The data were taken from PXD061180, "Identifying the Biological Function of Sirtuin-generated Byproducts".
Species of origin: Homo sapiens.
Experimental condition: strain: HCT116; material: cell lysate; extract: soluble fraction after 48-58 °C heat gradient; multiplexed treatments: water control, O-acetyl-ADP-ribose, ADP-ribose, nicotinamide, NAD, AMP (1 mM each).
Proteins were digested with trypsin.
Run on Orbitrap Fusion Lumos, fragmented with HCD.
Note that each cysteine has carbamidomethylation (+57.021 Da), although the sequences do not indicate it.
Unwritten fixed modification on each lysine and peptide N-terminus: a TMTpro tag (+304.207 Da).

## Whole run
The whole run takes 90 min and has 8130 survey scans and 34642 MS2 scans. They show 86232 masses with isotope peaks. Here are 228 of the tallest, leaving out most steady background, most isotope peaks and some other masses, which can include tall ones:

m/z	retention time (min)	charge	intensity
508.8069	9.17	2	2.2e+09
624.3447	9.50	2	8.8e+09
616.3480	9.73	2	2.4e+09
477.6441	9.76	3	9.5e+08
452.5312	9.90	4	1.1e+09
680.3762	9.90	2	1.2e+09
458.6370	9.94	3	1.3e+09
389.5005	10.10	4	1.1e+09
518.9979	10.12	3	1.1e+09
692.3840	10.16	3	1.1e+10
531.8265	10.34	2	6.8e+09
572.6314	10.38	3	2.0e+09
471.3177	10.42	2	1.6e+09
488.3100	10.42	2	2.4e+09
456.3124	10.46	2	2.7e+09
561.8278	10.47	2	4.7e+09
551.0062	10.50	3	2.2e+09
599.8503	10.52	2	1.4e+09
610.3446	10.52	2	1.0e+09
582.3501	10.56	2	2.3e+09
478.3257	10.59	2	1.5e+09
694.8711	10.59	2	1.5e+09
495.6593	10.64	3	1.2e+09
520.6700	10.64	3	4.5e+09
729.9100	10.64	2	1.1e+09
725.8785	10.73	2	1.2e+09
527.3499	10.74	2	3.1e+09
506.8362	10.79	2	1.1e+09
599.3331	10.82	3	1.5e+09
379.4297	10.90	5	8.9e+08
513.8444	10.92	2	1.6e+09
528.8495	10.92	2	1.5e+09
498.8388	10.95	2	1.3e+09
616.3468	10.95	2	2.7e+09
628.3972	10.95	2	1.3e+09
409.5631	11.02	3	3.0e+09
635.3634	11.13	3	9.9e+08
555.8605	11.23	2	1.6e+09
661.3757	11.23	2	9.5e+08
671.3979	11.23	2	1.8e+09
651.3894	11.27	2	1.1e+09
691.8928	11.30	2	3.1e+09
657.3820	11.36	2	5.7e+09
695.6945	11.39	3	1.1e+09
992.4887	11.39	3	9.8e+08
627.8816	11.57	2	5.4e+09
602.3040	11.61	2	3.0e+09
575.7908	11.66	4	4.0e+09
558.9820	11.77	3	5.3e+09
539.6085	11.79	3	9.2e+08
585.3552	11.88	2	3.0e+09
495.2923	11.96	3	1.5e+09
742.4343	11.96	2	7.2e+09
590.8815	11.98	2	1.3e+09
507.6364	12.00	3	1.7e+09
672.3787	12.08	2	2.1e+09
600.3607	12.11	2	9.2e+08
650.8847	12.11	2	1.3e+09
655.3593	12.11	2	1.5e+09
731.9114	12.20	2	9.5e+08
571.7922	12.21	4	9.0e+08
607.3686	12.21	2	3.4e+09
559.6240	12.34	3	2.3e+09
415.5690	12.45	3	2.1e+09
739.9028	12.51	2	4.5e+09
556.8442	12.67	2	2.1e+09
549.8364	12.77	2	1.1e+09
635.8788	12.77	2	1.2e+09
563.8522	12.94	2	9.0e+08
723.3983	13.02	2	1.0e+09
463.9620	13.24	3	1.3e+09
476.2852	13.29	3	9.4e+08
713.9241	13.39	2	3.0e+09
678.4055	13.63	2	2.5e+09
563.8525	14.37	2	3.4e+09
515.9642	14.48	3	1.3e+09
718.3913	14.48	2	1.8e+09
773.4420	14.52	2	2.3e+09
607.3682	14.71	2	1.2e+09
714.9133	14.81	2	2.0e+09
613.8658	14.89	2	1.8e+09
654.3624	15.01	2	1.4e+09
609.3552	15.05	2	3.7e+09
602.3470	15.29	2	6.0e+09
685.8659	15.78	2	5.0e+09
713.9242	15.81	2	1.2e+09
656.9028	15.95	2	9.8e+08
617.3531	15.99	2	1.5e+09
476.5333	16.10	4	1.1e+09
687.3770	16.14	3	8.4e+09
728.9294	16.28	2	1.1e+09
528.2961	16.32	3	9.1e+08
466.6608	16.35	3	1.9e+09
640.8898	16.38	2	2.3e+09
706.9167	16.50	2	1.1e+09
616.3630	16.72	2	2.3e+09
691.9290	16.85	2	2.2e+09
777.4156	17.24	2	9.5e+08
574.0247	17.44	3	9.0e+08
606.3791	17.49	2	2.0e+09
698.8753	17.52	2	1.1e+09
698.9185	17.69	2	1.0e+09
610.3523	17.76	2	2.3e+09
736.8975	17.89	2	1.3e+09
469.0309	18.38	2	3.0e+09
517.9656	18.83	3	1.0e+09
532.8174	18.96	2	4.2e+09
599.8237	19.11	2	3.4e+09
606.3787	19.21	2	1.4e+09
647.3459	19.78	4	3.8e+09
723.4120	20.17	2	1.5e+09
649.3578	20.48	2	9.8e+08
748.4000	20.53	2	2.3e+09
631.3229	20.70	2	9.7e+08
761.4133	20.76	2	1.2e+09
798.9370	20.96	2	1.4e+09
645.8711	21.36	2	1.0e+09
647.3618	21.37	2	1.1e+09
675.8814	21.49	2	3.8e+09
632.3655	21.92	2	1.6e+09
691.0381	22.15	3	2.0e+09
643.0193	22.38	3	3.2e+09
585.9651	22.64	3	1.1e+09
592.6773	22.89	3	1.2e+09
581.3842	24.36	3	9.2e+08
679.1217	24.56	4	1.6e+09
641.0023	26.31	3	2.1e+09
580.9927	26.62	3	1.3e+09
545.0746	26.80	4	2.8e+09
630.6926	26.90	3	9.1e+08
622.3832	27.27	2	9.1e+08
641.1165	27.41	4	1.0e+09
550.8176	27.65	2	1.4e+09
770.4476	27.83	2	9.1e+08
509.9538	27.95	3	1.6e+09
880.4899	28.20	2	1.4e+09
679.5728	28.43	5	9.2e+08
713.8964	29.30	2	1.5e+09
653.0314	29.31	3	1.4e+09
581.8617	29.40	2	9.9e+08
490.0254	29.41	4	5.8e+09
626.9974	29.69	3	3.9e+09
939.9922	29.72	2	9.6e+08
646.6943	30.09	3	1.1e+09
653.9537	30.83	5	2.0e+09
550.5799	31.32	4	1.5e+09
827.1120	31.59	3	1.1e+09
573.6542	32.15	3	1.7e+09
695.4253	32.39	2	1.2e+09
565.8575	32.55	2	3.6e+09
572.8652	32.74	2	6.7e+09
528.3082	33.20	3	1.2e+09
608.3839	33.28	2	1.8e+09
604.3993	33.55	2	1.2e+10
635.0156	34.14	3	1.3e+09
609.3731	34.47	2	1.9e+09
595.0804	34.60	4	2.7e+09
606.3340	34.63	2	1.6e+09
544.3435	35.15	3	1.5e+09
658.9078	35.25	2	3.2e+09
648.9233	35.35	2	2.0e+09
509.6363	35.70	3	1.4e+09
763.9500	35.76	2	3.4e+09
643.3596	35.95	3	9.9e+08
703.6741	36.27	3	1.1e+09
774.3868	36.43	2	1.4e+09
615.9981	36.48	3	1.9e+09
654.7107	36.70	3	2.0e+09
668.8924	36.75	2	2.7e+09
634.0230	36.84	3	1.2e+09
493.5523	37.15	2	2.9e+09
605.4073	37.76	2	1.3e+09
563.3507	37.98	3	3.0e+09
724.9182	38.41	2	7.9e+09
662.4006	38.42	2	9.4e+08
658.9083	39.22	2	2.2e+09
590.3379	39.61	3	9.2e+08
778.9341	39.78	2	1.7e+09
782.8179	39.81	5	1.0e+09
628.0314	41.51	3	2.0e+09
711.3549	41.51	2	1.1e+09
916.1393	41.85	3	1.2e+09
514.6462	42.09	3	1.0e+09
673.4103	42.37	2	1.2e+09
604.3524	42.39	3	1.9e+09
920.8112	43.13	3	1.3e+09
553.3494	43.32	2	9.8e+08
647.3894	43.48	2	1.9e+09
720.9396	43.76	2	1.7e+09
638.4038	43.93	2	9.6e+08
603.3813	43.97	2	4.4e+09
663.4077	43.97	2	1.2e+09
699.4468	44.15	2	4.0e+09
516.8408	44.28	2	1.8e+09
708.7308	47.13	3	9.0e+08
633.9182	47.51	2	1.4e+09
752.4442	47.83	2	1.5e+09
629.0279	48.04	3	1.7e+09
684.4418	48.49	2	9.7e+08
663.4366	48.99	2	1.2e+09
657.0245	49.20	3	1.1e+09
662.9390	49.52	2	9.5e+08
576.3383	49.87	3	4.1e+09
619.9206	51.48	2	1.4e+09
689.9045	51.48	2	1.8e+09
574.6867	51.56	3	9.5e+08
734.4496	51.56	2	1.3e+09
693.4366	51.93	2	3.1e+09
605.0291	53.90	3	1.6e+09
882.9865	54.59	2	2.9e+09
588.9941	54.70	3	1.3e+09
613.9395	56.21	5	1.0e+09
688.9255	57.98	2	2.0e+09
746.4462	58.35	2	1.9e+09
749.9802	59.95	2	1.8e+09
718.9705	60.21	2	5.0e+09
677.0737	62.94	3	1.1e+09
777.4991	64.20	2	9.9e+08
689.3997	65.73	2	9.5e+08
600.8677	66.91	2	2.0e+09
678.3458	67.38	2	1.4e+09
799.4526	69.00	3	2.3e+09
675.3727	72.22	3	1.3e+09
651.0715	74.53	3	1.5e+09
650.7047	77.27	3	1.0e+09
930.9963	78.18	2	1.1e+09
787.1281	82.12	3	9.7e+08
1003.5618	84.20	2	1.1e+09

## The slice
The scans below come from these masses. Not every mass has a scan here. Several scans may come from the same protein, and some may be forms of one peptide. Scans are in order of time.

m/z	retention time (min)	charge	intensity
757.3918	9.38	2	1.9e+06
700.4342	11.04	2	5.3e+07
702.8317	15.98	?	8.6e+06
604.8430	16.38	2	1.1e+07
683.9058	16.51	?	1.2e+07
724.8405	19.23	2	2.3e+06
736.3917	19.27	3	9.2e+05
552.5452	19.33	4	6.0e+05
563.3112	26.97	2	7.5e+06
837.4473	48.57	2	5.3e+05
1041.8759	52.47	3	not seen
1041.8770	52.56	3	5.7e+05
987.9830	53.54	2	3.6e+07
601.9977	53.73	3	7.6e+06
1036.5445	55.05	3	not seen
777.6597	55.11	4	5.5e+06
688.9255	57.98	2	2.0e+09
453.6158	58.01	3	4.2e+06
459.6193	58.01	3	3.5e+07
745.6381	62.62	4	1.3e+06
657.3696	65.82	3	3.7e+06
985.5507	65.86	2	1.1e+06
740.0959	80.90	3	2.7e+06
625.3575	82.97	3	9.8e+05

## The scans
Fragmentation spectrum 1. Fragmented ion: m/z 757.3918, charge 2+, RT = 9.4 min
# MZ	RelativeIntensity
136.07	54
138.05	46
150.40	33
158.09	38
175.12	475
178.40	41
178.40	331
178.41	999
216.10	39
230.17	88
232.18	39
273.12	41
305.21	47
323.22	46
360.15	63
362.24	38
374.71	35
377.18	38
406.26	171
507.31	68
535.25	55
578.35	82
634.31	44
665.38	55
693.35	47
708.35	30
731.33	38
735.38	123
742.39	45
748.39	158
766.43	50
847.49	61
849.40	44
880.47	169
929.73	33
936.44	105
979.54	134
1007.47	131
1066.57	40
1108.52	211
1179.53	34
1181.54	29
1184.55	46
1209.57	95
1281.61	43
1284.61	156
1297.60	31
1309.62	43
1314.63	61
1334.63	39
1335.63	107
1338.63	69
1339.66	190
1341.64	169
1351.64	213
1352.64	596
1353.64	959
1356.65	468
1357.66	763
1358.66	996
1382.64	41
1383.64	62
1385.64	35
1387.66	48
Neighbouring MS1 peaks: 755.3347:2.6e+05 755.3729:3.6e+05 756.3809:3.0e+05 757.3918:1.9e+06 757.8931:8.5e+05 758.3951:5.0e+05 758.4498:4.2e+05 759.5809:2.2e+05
Peak annotations: y1-NH3 at 158.09; y1 at 175.12; y2-NH3 at 273.12; cleaved tag at 305.21; y3-NH3 at 360.15; y3 at 377.18; b1 at 406.26; b2 at 507.31; y5 at 535.25; b3 at 578.35; y6 at 634.31; b4 at 665.38; y7-NH3 at 731.33; p-H2O^2 at 748.39; b5 at 766.43; y8 at 849.40; b6 at 880.47; y9 at 936.44; b7 at 979.54; y10 at 1007.47; b8 at 1066.57; y11 at 1108.52; b11 at 1339.66
Best candidate: TTASTNVSASDR
Match probability: 99%
Protein: Protein unc-13 homolog A (UNC13A, Q9UPW8) (or a close relative)

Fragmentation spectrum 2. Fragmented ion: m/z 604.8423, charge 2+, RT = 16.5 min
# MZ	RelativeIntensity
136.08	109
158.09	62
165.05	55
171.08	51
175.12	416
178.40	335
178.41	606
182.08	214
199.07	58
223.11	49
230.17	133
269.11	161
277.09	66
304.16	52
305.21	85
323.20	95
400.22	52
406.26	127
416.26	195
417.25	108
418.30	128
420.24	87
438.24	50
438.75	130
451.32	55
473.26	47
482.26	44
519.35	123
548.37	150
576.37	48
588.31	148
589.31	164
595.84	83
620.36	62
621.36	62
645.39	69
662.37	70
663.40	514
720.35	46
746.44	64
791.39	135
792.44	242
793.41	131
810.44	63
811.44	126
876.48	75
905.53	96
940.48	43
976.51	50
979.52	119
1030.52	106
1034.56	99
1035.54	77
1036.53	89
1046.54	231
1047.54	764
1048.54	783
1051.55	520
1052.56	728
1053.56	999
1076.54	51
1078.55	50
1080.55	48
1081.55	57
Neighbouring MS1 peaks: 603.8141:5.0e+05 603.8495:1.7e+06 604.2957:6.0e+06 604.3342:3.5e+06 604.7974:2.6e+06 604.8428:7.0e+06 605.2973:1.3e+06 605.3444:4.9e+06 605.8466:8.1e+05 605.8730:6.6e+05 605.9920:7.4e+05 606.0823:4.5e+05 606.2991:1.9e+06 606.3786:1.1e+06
Peak annotations: y1-NH3 at 158.09; y1 at 175.12; y2 at 304.16; cleaved tag at 305.21; y3-NH3 at 400.22; y3 at 417.25; b1 at 418.30; a3 at 548.37; b3 at 576.37; p-H2O^2 at 595.84; b4-H2O at 645.39; b4 at 663.40; y6 at 720.35; y7 at 791.39; b5 at 792.44; b6 at 905.53; b7 at 1034.56
Best candidate: LASSELER
Match probability: 99%
Protein: Transcription factor JunB (JUNB, P17275)

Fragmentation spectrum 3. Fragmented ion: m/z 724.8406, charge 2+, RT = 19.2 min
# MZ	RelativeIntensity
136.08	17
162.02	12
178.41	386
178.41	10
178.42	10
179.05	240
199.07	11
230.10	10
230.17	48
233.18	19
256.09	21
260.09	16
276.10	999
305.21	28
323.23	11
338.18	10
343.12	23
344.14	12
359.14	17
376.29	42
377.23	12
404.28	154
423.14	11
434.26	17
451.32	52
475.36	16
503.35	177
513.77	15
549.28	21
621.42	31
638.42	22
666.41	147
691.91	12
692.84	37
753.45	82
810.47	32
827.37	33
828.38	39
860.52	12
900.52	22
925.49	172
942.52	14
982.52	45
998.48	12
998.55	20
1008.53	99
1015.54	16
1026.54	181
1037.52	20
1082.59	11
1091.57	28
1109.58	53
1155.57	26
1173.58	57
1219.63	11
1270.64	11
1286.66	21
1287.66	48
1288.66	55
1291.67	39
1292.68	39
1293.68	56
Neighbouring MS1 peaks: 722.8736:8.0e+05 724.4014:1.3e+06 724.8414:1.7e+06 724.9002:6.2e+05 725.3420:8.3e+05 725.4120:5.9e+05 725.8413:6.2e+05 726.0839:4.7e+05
Peak annotations: imm Y at 136.08; y1 at 179.05; SGD internal at 260.09; y2 at 276.10; cleaved tag at 305.21; y3-CH4SO at 359.14; a1 at 376.29; b1 at 404.28; y3 at 423.14; a2 at 475.36; b2 at 503.35; a3 at 638.42; b3 at 666.41; p-CH4SO^2 at 692.84; b4 at 753.45; b5 at 810.47; b6 at 925.49; a7 at 998.55; b7-H2O at 1008.53; b7 at 1026.54; b8-CH4SO at 1109.58; b8-H2O at 1155.57; b8 at 1173.58
Best candidate: VVYSGDTM[Oxidation]PC
Match probability: 99%
Protein: Zinc phosphodiesterase ELAC protein 2 (ELAC2, Q9BQ52)

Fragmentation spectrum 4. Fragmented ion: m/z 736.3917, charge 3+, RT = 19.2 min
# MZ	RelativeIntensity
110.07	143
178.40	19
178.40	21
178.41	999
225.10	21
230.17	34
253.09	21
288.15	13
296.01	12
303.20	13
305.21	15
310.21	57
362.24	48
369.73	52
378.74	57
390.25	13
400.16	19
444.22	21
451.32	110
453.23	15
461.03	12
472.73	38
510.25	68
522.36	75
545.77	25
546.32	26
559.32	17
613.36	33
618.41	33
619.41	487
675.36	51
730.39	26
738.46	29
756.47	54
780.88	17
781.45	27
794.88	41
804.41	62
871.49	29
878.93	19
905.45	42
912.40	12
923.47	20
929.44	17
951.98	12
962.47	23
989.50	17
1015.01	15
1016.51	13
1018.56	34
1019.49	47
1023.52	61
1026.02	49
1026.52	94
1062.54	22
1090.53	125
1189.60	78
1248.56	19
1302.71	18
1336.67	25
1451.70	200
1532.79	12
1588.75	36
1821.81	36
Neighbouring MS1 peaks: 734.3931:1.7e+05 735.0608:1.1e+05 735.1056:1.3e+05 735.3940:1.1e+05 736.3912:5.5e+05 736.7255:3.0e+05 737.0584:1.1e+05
Peak annotations: imm H at 110.07; DH-CO internal at 225.10; DH internal at 253.09; cleaved tag at 305.21; y3^2 at 310.21; b1 at 362.24; y4^2 at 378.74; FDH internal at 400.16; y1 at 451.32; y2 at 522.36; b3 at 546.32; y7^2 at 559.32; y3 at 619.41; b4 at 675.36; p-H2O^3 at 730.39; y4-H2O at 738.46; y4 at 756.47; b13^2 at 794.88; b5 at 804.41; y5 at 871.49; b15^2 at 878.93; b6 at 905.45; y15^2 at 923.47; b7 at 962.47; y6 at 1018.56; b8 at 1019.49; a9 at 1062.54; b9 at 1090.53; b10 at 1189.60; y10 at 1302.71; b11 at 1336.67; b12 at 1451.70; y12 at 1532.79; b13 at 1588.75
Best candidate: GPSEETGGAVFDHPAK
Match probability: 99%
Protein: Cyclin-T1 (CCNT1, O60563)

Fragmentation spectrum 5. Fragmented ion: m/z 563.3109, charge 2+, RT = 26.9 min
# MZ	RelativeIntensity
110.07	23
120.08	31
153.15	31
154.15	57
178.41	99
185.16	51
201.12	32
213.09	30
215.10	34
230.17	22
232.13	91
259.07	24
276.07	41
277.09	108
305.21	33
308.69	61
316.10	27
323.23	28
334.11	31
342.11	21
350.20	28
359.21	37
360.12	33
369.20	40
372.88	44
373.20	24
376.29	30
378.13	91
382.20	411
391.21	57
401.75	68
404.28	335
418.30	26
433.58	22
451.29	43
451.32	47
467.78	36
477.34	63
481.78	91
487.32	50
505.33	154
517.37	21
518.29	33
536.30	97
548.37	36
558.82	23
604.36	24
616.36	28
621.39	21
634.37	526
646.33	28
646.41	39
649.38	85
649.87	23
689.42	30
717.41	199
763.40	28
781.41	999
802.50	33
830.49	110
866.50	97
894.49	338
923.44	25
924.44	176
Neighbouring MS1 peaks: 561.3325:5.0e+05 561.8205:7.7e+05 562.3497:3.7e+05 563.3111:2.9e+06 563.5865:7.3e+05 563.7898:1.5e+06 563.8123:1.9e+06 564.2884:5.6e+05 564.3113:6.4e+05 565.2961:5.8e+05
Peak annotations: y2-NH3 at 215.10; y2 at 232.13; EM[Oxidation]-H2O internal at 259.07; EM[Oxidation] internal at 277.09; cleaved tag at 305.21; TEM[Oxidation]-H2O internal at 360.12; a1 at 376.29; TEM[Oxidation] internal at 378.13; b1 at 404.28; a2 at 477.34; b2-H2O at 487.32; b2 at 505.33; b3-H2O at 616.36; b3 at 634.37; b4-CH4SO at 717.41; b4-H2O at 763.40; b4 at 781.41; b5-CH4SO at 830.49; a5 at 866.50; b5 at 894.49
Best candidate: VTEM[Oxidation]LVN
Match probability: 95%
Protein: Protein phosphatase 3 catalytic subunit alpha (PPP3CA, Q08209) (or a close relative)

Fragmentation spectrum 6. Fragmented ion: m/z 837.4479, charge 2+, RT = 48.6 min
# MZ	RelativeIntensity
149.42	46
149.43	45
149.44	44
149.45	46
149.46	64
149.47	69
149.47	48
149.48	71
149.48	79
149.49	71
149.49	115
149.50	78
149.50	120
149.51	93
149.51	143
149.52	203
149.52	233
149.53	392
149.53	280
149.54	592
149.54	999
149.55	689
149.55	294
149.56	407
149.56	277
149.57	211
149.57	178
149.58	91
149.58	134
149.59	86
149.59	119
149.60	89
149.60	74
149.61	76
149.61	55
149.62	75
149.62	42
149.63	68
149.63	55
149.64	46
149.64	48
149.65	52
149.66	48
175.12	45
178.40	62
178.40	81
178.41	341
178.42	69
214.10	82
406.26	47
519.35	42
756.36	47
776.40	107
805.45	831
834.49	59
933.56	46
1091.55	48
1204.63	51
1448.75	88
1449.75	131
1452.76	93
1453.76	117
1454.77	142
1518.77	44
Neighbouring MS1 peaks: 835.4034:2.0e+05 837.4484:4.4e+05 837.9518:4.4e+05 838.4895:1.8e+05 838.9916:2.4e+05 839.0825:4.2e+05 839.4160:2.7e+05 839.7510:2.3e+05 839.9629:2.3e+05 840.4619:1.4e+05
Peak annotations: y1 at 175.12; b1 at 406.26; b2 at 519.35; y7-CH4SO at 776.40; p-CH4SO^2 at 805.45; b5 at 834.49; b6 at 933.56; y10-CH4SO at 1091.55; y11-CH4SO at 1204.63
Best candidate: TIVTDVFQGSM[Oxidation]R
Match probability: 90%
Protein: Ubiquitin carboxyl-terminal hydrolase 39 (USP39, Q53GS9)

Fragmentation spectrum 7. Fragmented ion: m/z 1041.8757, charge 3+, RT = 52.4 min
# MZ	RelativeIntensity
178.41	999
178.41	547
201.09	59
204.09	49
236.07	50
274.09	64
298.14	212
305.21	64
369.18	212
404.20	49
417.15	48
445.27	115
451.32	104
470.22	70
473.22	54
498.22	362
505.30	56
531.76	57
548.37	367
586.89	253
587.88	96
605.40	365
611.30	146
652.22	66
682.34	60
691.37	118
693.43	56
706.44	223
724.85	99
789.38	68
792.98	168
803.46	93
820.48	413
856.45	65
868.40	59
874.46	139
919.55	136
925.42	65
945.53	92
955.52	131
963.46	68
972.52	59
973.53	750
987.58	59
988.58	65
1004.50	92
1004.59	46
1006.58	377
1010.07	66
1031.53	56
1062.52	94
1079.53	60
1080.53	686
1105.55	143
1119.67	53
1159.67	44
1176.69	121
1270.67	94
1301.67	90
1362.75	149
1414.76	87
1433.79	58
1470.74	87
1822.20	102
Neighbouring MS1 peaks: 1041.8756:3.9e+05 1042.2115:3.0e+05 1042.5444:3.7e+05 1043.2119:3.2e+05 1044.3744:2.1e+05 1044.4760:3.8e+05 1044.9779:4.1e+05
Peak annotations: PAE internal at 298.14; cleaved tag at 305.21; PAEA internal at 369.18; y1 at 451.32; PAEAE internal at 498.22; y2 at 548.37; y3 at 605.40; PAEAEL internal at 611.30; y4 at 706.44; y5-NH3 at 803.46; y5 at 820.48; y6 at 919.55; b7-H2O at 963.46; y7-H2O at 988.58; y7 at 1006.58; b8-H2O at 1062.52; b8 at 1080.53; y8 at 1119.67; y9-NH3 at 1159.67; y9 at 1176.69; y11 at 1362.75; y12 at 1433.79
Best candidate: CAP[Oxidation]ASSSVPAEAELAGEGISVNTGPK
Match probability: 35%
Protein: Phosducin-like protein (PDCL, Q13371), if the peptide is right

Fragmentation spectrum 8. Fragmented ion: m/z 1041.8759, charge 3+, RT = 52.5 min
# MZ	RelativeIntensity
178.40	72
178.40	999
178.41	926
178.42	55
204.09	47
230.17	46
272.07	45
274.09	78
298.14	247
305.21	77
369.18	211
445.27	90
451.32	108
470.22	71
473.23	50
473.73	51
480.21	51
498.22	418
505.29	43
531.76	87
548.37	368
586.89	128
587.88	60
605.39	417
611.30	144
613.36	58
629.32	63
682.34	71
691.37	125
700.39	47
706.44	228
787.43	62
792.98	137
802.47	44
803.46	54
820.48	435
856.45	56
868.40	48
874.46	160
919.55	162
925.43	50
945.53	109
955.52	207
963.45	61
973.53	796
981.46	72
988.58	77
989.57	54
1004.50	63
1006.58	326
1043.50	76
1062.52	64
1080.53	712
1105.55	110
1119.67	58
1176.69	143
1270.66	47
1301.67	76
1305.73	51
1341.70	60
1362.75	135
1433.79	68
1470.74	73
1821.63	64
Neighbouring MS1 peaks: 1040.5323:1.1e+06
Peak annotations: PAE internal at 298.14; cleaved tag at 305.21; PAEA internal at 369.18; y1 at 451.32; PAEAE internal at 498.22; y2 at 548.37; y3 at 605.39; PAEAEL internal at 611.30; y4 at 706.44; y5-H2O at 802.47; y5-NH3 at 803.46; y5 at 820.48; y6 at 919.55; b7-H2O at 963.45; b7 at 981.46; y7-H2O at 988.58; y7-NH3 at 989.57; y7 at 1006.58; b8-H2O at 1062.52; b8 at 1080.53; y8 at 1119.67; y9 at 1176.69; y10 at 1305.73; y11 at 1362.75; y12 at 1433.79
Best candidate: CAP[Oxidation]ASSSVPAEAELAGEGISVNTGPK
Match probability: 70%
Protein: Phosducin-like protein (PDCL, Q13371), if the peptide is right

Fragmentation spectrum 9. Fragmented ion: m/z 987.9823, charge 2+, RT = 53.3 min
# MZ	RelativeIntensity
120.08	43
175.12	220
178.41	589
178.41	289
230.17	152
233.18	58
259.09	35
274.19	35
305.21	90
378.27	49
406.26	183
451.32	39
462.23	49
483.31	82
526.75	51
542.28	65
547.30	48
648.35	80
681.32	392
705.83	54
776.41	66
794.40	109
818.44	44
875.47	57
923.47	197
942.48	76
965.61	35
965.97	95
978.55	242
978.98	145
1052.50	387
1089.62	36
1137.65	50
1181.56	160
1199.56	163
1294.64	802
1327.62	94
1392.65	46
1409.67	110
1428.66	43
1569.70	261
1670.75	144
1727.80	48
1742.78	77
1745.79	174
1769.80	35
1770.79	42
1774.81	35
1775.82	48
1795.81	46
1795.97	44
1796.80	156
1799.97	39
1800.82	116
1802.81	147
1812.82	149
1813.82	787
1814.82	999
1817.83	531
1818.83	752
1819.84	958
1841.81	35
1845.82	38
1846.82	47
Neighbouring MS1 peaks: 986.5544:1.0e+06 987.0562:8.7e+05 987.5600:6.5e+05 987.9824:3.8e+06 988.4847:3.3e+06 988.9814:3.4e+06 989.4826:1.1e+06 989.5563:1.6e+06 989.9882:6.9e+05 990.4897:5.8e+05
Peak annotations: imm F at 120.08; y1 at 175.12; y2 at 274.19; cleaved tag at 305.21; a1 at 378.27; b1 at 406.26; y4 at 547.30; y5 at 648.35; b3 at 681.32; y6 at 776.41; b4 at 794.40; y7 at 923.47; p-H2O^2 at 978.98; y9 at 1181.56; b7 at 1199.56; y10 at 1294.64; b8 at 1327.62; y11-NH3 at 1392.65; y11 at 1409.67; b9 at 1428.66; y12 at 1569.70
Best candidate: TCDLEEFQTCLVR
Match probability: 99%
Protein: Zinc phosphodiesterase ELAC protein 2 (ELAC2, Q9BQ52)

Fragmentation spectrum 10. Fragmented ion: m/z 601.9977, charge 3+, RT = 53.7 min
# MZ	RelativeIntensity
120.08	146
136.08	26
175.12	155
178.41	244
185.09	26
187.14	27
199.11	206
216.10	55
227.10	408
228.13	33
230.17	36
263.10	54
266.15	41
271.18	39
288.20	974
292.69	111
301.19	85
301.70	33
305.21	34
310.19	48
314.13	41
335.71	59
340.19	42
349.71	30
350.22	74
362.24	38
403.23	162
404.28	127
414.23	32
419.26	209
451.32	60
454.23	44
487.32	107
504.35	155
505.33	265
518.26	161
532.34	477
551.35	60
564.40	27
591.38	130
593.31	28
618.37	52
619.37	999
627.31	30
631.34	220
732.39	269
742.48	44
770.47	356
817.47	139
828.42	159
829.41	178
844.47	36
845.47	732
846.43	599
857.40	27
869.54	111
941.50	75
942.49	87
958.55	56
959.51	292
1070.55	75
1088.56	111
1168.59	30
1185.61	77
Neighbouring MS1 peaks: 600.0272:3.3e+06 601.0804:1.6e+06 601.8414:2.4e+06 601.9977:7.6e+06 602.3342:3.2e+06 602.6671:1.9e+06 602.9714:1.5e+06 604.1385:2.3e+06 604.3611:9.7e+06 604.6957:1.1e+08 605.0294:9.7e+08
Peak annotations: y1 at 175.12; SP internal at 185.09; PE-CO internal at 199.11; NT internal at 216.10; PE internal at 227.10; IN internal at 228.13; y2-NH3 at 271.18; y2 at 288.20; cleaved tag at 305.21; SPE internal at 314.13; PEI internal at 340.19; b1 at 362.24; y3 at 403.23; b2 at 419.26; PEIN internal at 454.23; a3 at 504.35; y4 at 518.26; b3 at 532.34; a4 at 591.38; y10^2 at 593.31; b4 at 619.37; y5 at 631.34; y6 at 732.39; a6 at 817.47; y7-H2O at 828.42; y7-NH3 at 829.41; b6 at 845.47; y7 at 846.43; y8-H2O at 941.50; y8-NH3 at 942.49; b7 at 958.55; y8 at 959.51; y9-H2O at 1070.55; y9 at 1088.56; y10-NH3 at 1168.59; y10 at 1185.61
Best candidate: GGLSPEINTLDDIR
Match probability: 99%
Protein: Protein phosphatase 3 catalytic subunit alpha (PPP3CA, Q08209)

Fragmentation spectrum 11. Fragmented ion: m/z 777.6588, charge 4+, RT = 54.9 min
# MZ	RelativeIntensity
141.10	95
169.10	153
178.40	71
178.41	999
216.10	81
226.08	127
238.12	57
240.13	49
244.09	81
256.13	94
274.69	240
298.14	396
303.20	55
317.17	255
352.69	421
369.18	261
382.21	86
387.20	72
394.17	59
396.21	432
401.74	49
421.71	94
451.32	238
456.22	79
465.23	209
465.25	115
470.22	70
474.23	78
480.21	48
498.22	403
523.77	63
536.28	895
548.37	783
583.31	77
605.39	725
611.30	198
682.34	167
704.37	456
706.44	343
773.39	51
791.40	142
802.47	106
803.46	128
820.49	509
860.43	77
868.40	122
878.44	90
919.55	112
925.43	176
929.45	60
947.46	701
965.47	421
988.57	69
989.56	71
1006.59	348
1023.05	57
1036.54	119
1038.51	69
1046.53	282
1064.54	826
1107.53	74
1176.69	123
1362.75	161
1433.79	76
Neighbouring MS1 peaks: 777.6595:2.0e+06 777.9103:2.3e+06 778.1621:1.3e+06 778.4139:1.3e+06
Peak annotations: AP-CO internal at 141.10; AP internal at 169.10; NT internal at 216.10; GEG-H2O internal at 226.08; PAS-H2O internal at 238.12; APA internal at 240.13; GEG internal at 244.09; PAS internal at 256.13; y2^2 at 274.69; PAE internal at 298.14; y3^2 at 303.20; PAEA internal at 369.18; y5-H2O^2 at 401.74; y1 at 451.32; b1 at 465.25; PAEAE internal at 498.22; b2 at 536.28; y2 at 548.37; y3 at 605.39; PAEAEL internal at 611.30; b4 at 704.37; y4 at 706.44; b5 at 791.40; y5-H2O at 802.47; y5-NH3 at 803.46; y5 at 820.49; b6-H2O at 860.43; b6 at 878.44; y6 at 919.55; b7-H2O at 947.46; b7 at 965.47; y7-H2O at 988.57; y7-NH3 at 989.56; y7 at 1006.59; p^3 at 1036.54; b8-H2O at 1046.53; b8 at 1064.54; y9 at 1176.69; y11 at 1362.75; y12 at 1433.79
Best candidate: CAPASSSVPAEAELAGEGISVNTGPK
Match probability: 99%
Protein: Phosducin-like protein (PDCL, Q13371)

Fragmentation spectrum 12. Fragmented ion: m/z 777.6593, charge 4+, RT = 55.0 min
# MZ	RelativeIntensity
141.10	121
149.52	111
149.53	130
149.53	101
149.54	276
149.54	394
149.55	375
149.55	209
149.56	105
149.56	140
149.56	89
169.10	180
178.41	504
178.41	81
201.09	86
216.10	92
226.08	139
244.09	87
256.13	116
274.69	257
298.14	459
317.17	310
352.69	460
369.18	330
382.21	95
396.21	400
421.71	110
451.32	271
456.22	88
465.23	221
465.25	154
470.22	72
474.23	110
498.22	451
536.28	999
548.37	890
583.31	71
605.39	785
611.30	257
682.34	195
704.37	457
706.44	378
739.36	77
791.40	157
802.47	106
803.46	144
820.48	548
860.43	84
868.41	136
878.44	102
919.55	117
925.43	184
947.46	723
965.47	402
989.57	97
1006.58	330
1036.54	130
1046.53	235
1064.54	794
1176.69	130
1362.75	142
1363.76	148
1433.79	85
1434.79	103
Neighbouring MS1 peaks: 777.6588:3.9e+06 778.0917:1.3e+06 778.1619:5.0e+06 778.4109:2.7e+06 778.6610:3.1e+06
The same precursor as scan 11 and at about the same time. Shared peaks include that scan's y3, y4, y5, y6, y7, y9, y11 and y12.
Peak annotations: AP-CO internal at 141.10; AP internal at 169.10; AE internal at 201.09; NT internal at 216.10; GEG-H2O internal at 226.08; GEG internal at 244.09; PAS internal at 256.13; y2^2 at 274.69; PAE internal at 298.14; PAEA internal at 369.18; y1 at 451.32; b1 at 465.25; PAEAE internal at 498.22; b2 at 536.28; y2 at 548.37; y3 at 605.39; PAEAEL internal at 611.30; b4 at 704.37; y4 at 706.44; b5 at 791.40; y5-H2O at 802.47; y5-NH3 at 803.46; y5 at 820.48; b6-H2O at 860.43; b6 at 878.44; y6 at 919.55; b7-H2O at 947.46; b7 at 965.47; y7-NH3 at 989.57; y7 at 1006.58; p^3 at 1036.54; b8-H2O at 1046.53; b8 at 1064.54; y9 at 1176.69; y11 at 1362.75; y11 isotope at 1363.76; y12 at 1433.79; y12 isotope at 1434.79
Best candidate: CAPASSSVPAEAELAGEGISVNTGPK
Match probability: 99%
Protein: Phosducin-like protein (PDCL, Q13371)

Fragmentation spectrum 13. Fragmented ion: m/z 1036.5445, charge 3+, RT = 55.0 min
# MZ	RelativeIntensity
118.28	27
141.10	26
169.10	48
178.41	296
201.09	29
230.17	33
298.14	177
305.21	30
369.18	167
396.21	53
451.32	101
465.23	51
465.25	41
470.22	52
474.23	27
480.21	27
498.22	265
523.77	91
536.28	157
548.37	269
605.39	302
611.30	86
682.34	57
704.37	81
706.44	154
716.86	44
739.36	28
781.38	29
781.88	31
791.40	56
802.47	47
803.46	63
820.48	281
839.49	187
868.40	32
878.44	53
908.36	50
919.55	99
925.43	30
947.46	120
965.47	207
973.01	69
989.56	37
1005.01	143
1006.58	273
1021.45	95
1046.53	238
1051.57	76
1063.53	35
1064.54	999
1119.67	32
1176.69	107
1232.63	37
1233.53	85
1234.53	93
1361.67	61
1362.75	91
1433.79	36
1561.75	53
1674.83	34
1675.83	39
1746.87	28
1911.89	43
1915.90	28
The same neutral mass as scan 12, in a different charge state and at about the same time. Shared peaks include scan 12's y3, y4, y5, y6, y7, y9, y11 and y12.
Peak annotations: AP-CO internal at 141.10; AP internal at 169.10; AE internal at 201.09; PAE internal at 298.14; cleaved tag at 305.21; PAEA internal at 369.18; y1 at 451.32; b1 at 465.25; PAEAE internal at 498.22; b2 at 536.28; y2 at 548.37; y3 at 605.39; PAEAEL internal at 611.30; b4 at 704.37; y4 at 706.44; b5 at 791.40; y5-H2O at 802.47; y5-NH3 at 803.46; y5 at 820.48; b6 at 878.44; y6 at 919.55; b7-H2O at 947.46; b7 at 965.47; y7-NH3 at 989.56; y7 at 1006.58; b8-H2O at 1046.53; b8 at 1064.54; y8 at 1119.67; y9 at 1176.69; b10 at 1232.63; b11 at 1361.67; y11 at 1362.75; y12 at 1433.79; b13 at 1561.75; b14 at 1674.83; b14 isotope at 1675.83
Best candidate: CAPASSSVPAEAELAGEGISVNTGPK
Match probability: 99%
Protein: Phosducin-like protein (PDCL, Q13371)

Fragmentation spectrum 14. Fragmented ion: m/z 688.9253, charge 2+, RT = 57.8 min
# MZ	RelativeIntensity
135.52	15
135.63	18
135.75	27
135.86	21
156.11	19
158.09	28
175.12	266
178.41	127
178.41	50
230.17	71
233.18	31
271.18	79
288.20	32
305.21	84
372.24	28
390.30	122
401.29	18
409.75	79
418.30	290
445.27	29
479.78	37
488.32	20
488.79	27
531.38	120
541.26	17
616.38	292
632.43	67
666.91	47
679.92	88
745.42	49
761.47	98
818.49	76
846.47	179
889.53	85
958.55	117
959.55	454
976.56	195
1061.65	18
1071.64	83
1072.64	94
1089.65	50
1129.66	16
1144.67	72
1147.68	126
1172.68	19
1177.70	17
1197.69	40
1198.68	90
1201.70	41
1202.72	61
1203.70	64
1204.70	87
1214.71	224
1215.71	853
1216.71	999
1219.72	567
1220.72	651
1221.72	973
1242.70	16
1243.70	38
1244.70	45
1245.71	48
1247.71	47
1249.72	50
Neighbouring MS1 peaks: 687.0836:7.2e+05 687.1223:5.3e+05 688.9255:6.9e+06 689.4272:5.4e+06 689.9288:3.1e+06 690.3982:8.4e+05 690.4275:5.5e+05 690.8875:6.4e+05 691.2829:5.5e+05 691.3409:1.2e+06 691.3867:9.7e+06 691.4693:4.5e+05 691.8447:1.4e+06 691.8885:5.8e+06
Peak annotations: y1-NH3 at 158.09; y1 at 175.12; y2-NH3 at 271.18; y2 at 288.20; cleaved tag at 305.21; a1 at 390.30; y3 at 401.29; b1 at 418.30; y4 at 488.32; b2 at 531.38; y6 at 616.38; b3 at 632.43; p-H2O^2 at 679.92; y7 at 745.42; b4 at 761.47; b5 at 818.49; y8 at 846.47; b6 at 889.53; b7-H2O at 958.55; y9 at 959.55; b7 at 976.56; a8 at 1061.65; b8-H2O at 1071.64; b8-H2O isotope at 1072.64; b8 at 1089.65
Best candidate: IITEGASILR
Match probability: 99%
Protein: Protein phosphatase 3 catalytic subunit alpha (PPP3CA, Q08209)

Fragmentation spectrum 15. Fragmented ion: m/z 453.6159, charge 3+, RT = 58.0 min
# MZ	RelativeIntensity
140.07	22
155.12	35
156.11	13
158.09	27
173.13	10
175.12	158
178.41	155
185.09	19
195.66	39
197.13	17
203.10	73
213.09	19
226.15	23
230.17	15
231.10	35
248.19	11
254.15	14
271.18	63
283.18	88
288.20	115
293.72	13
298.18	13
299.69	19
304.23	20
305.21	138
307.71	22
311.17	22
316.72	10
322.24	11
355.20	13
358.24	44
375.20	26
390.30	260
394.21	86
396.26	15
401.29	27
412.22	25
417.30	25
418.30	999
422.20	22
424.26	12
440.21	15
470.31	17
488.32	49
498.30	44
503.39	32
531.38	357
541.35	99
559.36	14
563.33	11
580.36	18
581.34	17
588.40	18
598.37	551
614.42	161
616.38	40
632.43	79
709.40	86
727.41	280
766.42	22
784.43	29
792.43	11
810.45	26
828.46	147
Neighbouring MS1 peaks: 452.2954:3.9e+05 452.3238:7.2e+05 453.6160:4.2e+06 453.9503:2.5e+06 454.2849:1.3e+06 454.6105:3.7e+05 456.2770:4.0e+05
Peak annotations: none made
Best candidate: not identified

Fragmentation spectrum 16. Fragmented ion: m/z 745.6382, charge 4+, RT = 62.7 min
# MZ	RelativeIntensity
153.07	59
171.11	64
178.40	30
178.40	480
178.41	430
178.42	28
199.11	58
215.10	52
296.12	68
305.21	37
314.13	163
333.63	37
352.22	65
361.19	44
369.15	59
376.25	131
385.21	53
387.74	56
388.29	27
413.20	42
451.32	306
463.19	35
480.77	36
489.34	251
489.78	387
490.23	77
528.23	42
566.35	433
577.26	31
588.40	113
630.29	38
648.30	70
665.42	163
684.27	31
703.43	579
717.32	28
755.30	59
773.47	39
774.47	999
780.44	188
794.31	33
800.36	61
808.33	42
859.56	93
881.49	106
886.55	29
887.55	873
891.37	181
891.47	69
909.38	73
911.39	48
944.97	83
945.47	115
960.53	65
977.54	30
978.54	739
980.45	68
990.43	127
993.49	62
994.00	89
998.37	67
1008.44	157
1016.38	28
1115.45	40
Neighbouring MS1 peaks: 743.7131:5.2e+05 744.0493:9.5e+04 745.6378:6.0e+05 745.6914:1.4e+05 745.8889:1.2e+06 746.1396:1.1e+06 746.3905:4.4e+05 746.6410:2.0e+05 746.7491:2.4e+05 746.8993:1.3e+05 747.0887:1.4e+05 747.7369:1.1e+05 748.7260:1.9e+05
Peak annotations: none made
Best candidate: unassigned

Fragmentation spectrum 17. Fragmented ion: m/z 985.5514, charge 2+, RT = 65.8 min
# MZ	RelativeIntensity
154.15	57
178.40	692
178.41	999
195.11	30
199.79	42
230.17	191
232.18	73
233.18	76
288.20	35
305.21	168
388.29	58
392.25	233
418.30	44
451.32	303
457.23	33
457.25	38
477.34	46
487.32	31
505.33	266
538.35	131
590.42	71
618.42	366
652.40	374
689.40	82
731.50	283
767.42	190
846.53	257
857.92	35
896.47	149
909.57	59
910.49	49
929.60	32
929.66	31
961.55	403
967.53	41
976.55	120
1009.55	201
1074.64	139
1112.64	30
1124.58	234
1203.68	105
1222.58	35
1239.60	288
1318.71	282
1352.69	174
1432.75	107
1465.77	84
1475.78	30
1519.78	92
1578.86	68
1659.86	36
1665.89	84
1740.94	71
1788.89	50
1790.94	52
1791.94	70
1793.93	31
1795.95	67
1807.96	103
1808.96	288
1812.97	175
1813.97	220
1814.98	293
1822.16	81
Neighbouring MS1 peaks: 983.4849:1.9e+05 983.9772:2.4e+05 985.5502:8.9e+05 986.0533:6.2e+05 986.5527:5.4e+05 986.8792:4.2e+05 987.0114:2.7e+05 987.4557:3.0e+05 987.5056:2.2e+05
Peak annotations: cleaved tag at 305.21; b1 at 392.25; y1 at 451.32; LIDD internal at 457.23; a2 at 477.34; b2-H2O at 487.32; b2 at 505.33; y2 at 538.35; a3 at 590.42; b3 at 618.42; y3 at 652.40; b4 at 731.50; y4 at 767.42; b5 at 846.53; y5 at 896.47; b6 at 961.55; p-H2O^2 at 976.55; y6 at 1009.55; b7 at 1074.64; y7 at 1124.58; b8 at 1203.68; y8-NH3 at 1222.58; y8 at 1239.60; b9 at 1318.71; y9 at 1352.69; b10 at 1432.75; y10 at 1465.77; b11 at 1519.78; y11 at 1578.86
Best candidate: SLLIDDIEDNSK
Match probability: 99%
Protein: Geranylgeranyl pyrophosphate synthase (GGPS1, O95749)

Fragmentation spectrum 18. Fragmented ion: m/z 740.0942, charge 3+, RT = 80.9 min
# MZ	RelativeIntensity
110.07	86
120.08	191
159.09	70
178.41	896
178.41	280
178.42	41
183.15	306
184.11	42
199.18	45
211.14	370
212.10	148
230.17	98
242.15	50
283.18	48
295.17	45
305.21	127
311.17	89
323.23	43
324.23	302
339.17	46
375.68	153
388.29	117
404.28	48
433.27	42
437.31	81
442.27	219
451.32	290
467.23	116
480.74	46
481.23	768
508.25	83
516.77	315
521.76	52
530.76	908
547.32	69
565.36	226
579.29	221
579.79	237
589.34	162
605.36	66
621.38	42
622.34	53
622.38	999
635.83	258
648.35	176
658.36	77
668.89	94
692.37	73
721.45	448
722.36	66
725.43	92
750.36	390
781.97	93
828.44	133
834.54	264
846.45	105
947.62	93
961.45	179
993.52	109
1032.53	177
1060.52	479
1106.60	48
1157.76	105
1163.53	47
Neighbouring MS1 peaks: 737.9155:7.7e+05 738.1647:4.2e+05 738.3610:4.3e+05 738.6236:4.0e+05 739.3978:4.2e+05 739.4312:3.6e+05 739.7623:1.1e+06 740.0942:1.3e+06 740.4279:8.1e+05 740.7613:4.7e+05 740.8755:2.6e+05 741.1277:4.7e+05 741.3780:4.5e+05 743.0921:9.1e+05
Peak annotations: none made
Best candidate: no reliable match

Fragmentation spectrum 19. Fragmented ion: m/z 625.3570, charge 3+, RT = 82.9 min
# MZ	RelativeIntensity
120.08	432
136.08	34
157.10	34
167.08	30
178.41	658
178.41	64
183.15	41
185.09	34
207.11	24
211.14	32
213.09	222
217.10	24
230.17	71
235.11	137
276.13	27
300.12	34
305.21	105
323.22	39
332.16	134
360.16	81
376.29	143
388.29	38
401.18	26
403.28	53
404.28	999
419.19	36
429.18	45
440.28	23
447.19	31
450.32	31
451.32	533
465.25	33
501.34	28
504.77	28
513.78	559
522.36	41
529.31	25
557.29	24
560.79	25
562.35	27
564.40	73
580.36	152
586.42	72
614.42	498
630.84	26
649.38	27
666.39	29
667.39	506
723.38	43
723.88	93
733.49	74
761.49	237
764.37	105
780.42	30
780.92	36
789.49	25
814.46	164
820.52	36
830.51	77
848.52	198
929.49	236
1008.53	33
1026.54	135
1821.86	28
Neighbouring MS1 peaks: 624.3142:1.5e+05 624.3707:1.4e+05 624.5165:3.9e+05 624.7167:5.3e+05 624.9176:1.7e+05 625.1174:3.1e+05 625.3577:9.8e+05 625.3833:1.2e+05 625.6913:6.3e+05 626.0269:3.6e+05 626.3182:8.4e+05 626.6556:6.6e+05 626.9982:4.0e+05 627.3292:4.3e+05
Peak annotations: imm F at 120.08; SP-CO internal at 157.10; SP-H2O internal at 167.08; PL-CO internal at 183.15; SP internal at 185.09; FS-CO internal at 207.11; PL internal at 211.14; PN[Deamidated] internal at 213.09; FS-H2O internal at 217.10; FS internal at 235.11; SPN[Deamidated] internal at 300.12; cleaved tag at 305.21; FSP internal at 332.16; PN[Deamidated]F internal at 360.16; a1 at 376.29; b1 at 404.28; FSPN[Deamidated] internal at 447.19; y1 at 451.32; y5^2 at 465.25; b2 at 501.34; y6-H2O^2 at 504.77; y6^2 at 513.78; y7^2 at 557.29; y2-H2O at 562.35; y2 at 580.36; a3 at 586.42; b3 at 614.42; y3-H2O at 649.38; y3 at 667.39; a4 at 733.49; b4 at 761.49; y4 at 814.46; a5 at 820.52; b5-H2O at 830.51; b5 at 848.52; y5 at 929.49; y6-H2O at 1008.53; y6 at 1026.54
Best candidate: VPLFSPN[Deamidated]FSEK
Match probability: 99%
Protein: Zinc phosphodiesterase ELAC protein 2 (ELAC2, Q9BQ52)

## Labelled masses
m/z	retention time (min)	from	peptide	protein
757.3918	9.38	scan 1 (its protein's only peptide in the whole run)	TTASTNVSASDR	UNC13A (or a close relative) (rests on one peptide)
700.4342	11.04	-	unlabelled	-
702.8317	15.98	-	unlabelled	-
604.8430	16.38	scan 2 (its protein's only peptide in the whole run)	LASSELER	JUNB (rests on one peptide)
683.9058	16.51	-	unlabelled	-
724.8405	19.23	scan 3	VVYSGDTM[Oxidation]PC	ELAC2
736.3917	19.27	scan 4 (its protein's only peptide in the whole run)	GPSEETGGAVFDHPAK	CCNT1 (rests on one peptide)
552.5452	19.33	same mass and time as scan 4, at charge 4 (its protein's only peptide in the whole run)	GPSEETGGAVFDHPAK	CCNT1 (rests on one peptide)
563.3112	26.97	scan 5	VTEM[Oxidation]LVN	PPP3CA (or a close relative)
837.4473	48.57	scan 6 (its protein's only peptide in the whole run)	TIVTDVFQGSM[Oxidation]R	USP39 (rests on one peptide)
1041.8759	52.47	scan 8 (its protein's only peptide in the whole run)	CAP[Oxidation]ASSSVPAEAELAGEGISVNTGPK (uncertain)	PDCL, if the peptide is right (rests on one peptide)
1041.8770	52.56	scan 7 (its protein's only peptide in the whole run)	CAP[Oxidation]ASSSVPAEAELAGEGISVNTGPK (only a guess)	PDCL, if the peptide is right (rests on one peptide)
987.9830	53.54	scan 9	TCDLEEFQTCLVR	ELAC2
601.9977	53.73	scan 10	GGLSPEINTLDDIR	PPP3CA
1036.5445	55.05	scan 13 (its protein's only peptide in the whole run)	CAPASSSVPAEAELAGEGISVNTGPK	PDCL (rests on one peptide)
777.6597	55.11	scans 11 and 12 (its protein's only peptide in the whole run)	CAPASSSVPAEAELAGEGISVNTGPK	PDCL (rests on one peptide)
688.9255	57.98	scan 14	IITEGASILR	PPP3CA
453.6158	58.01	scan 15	unlabelled	-
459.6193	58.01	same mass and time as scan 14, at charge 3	IITEGASILR	PPP3CA
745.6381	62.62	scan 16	unlabelled	-
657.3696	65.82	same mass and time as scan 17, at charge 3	SLLIDDIEDNSK	GGPS1
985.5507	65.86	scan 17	SLLIDDIEDNSK	GGPS1
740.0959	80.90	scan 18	unlabelled	-
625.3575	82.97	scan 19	VPLFSPN[Deamidated]FSEK	ELAC2

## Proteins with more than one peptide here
- Scans 3, 9 and 19: 3 peptides of Zinc phosphodiesterase ELAC protein 2 (ELAC2, Q9BQ52). These scans cover residues 631-643, 661-670 and 732-742 of its 826 residues.
- Scans 5, 10 and 14: 3 peptides of Protein phosphatase 3 catalytic subunit alpha (PPP3CA, Q08209). These scans cover residues 64-73, 200-213 and 361-367 of its 521 residues. 1 of the peptides could also come from a close relative.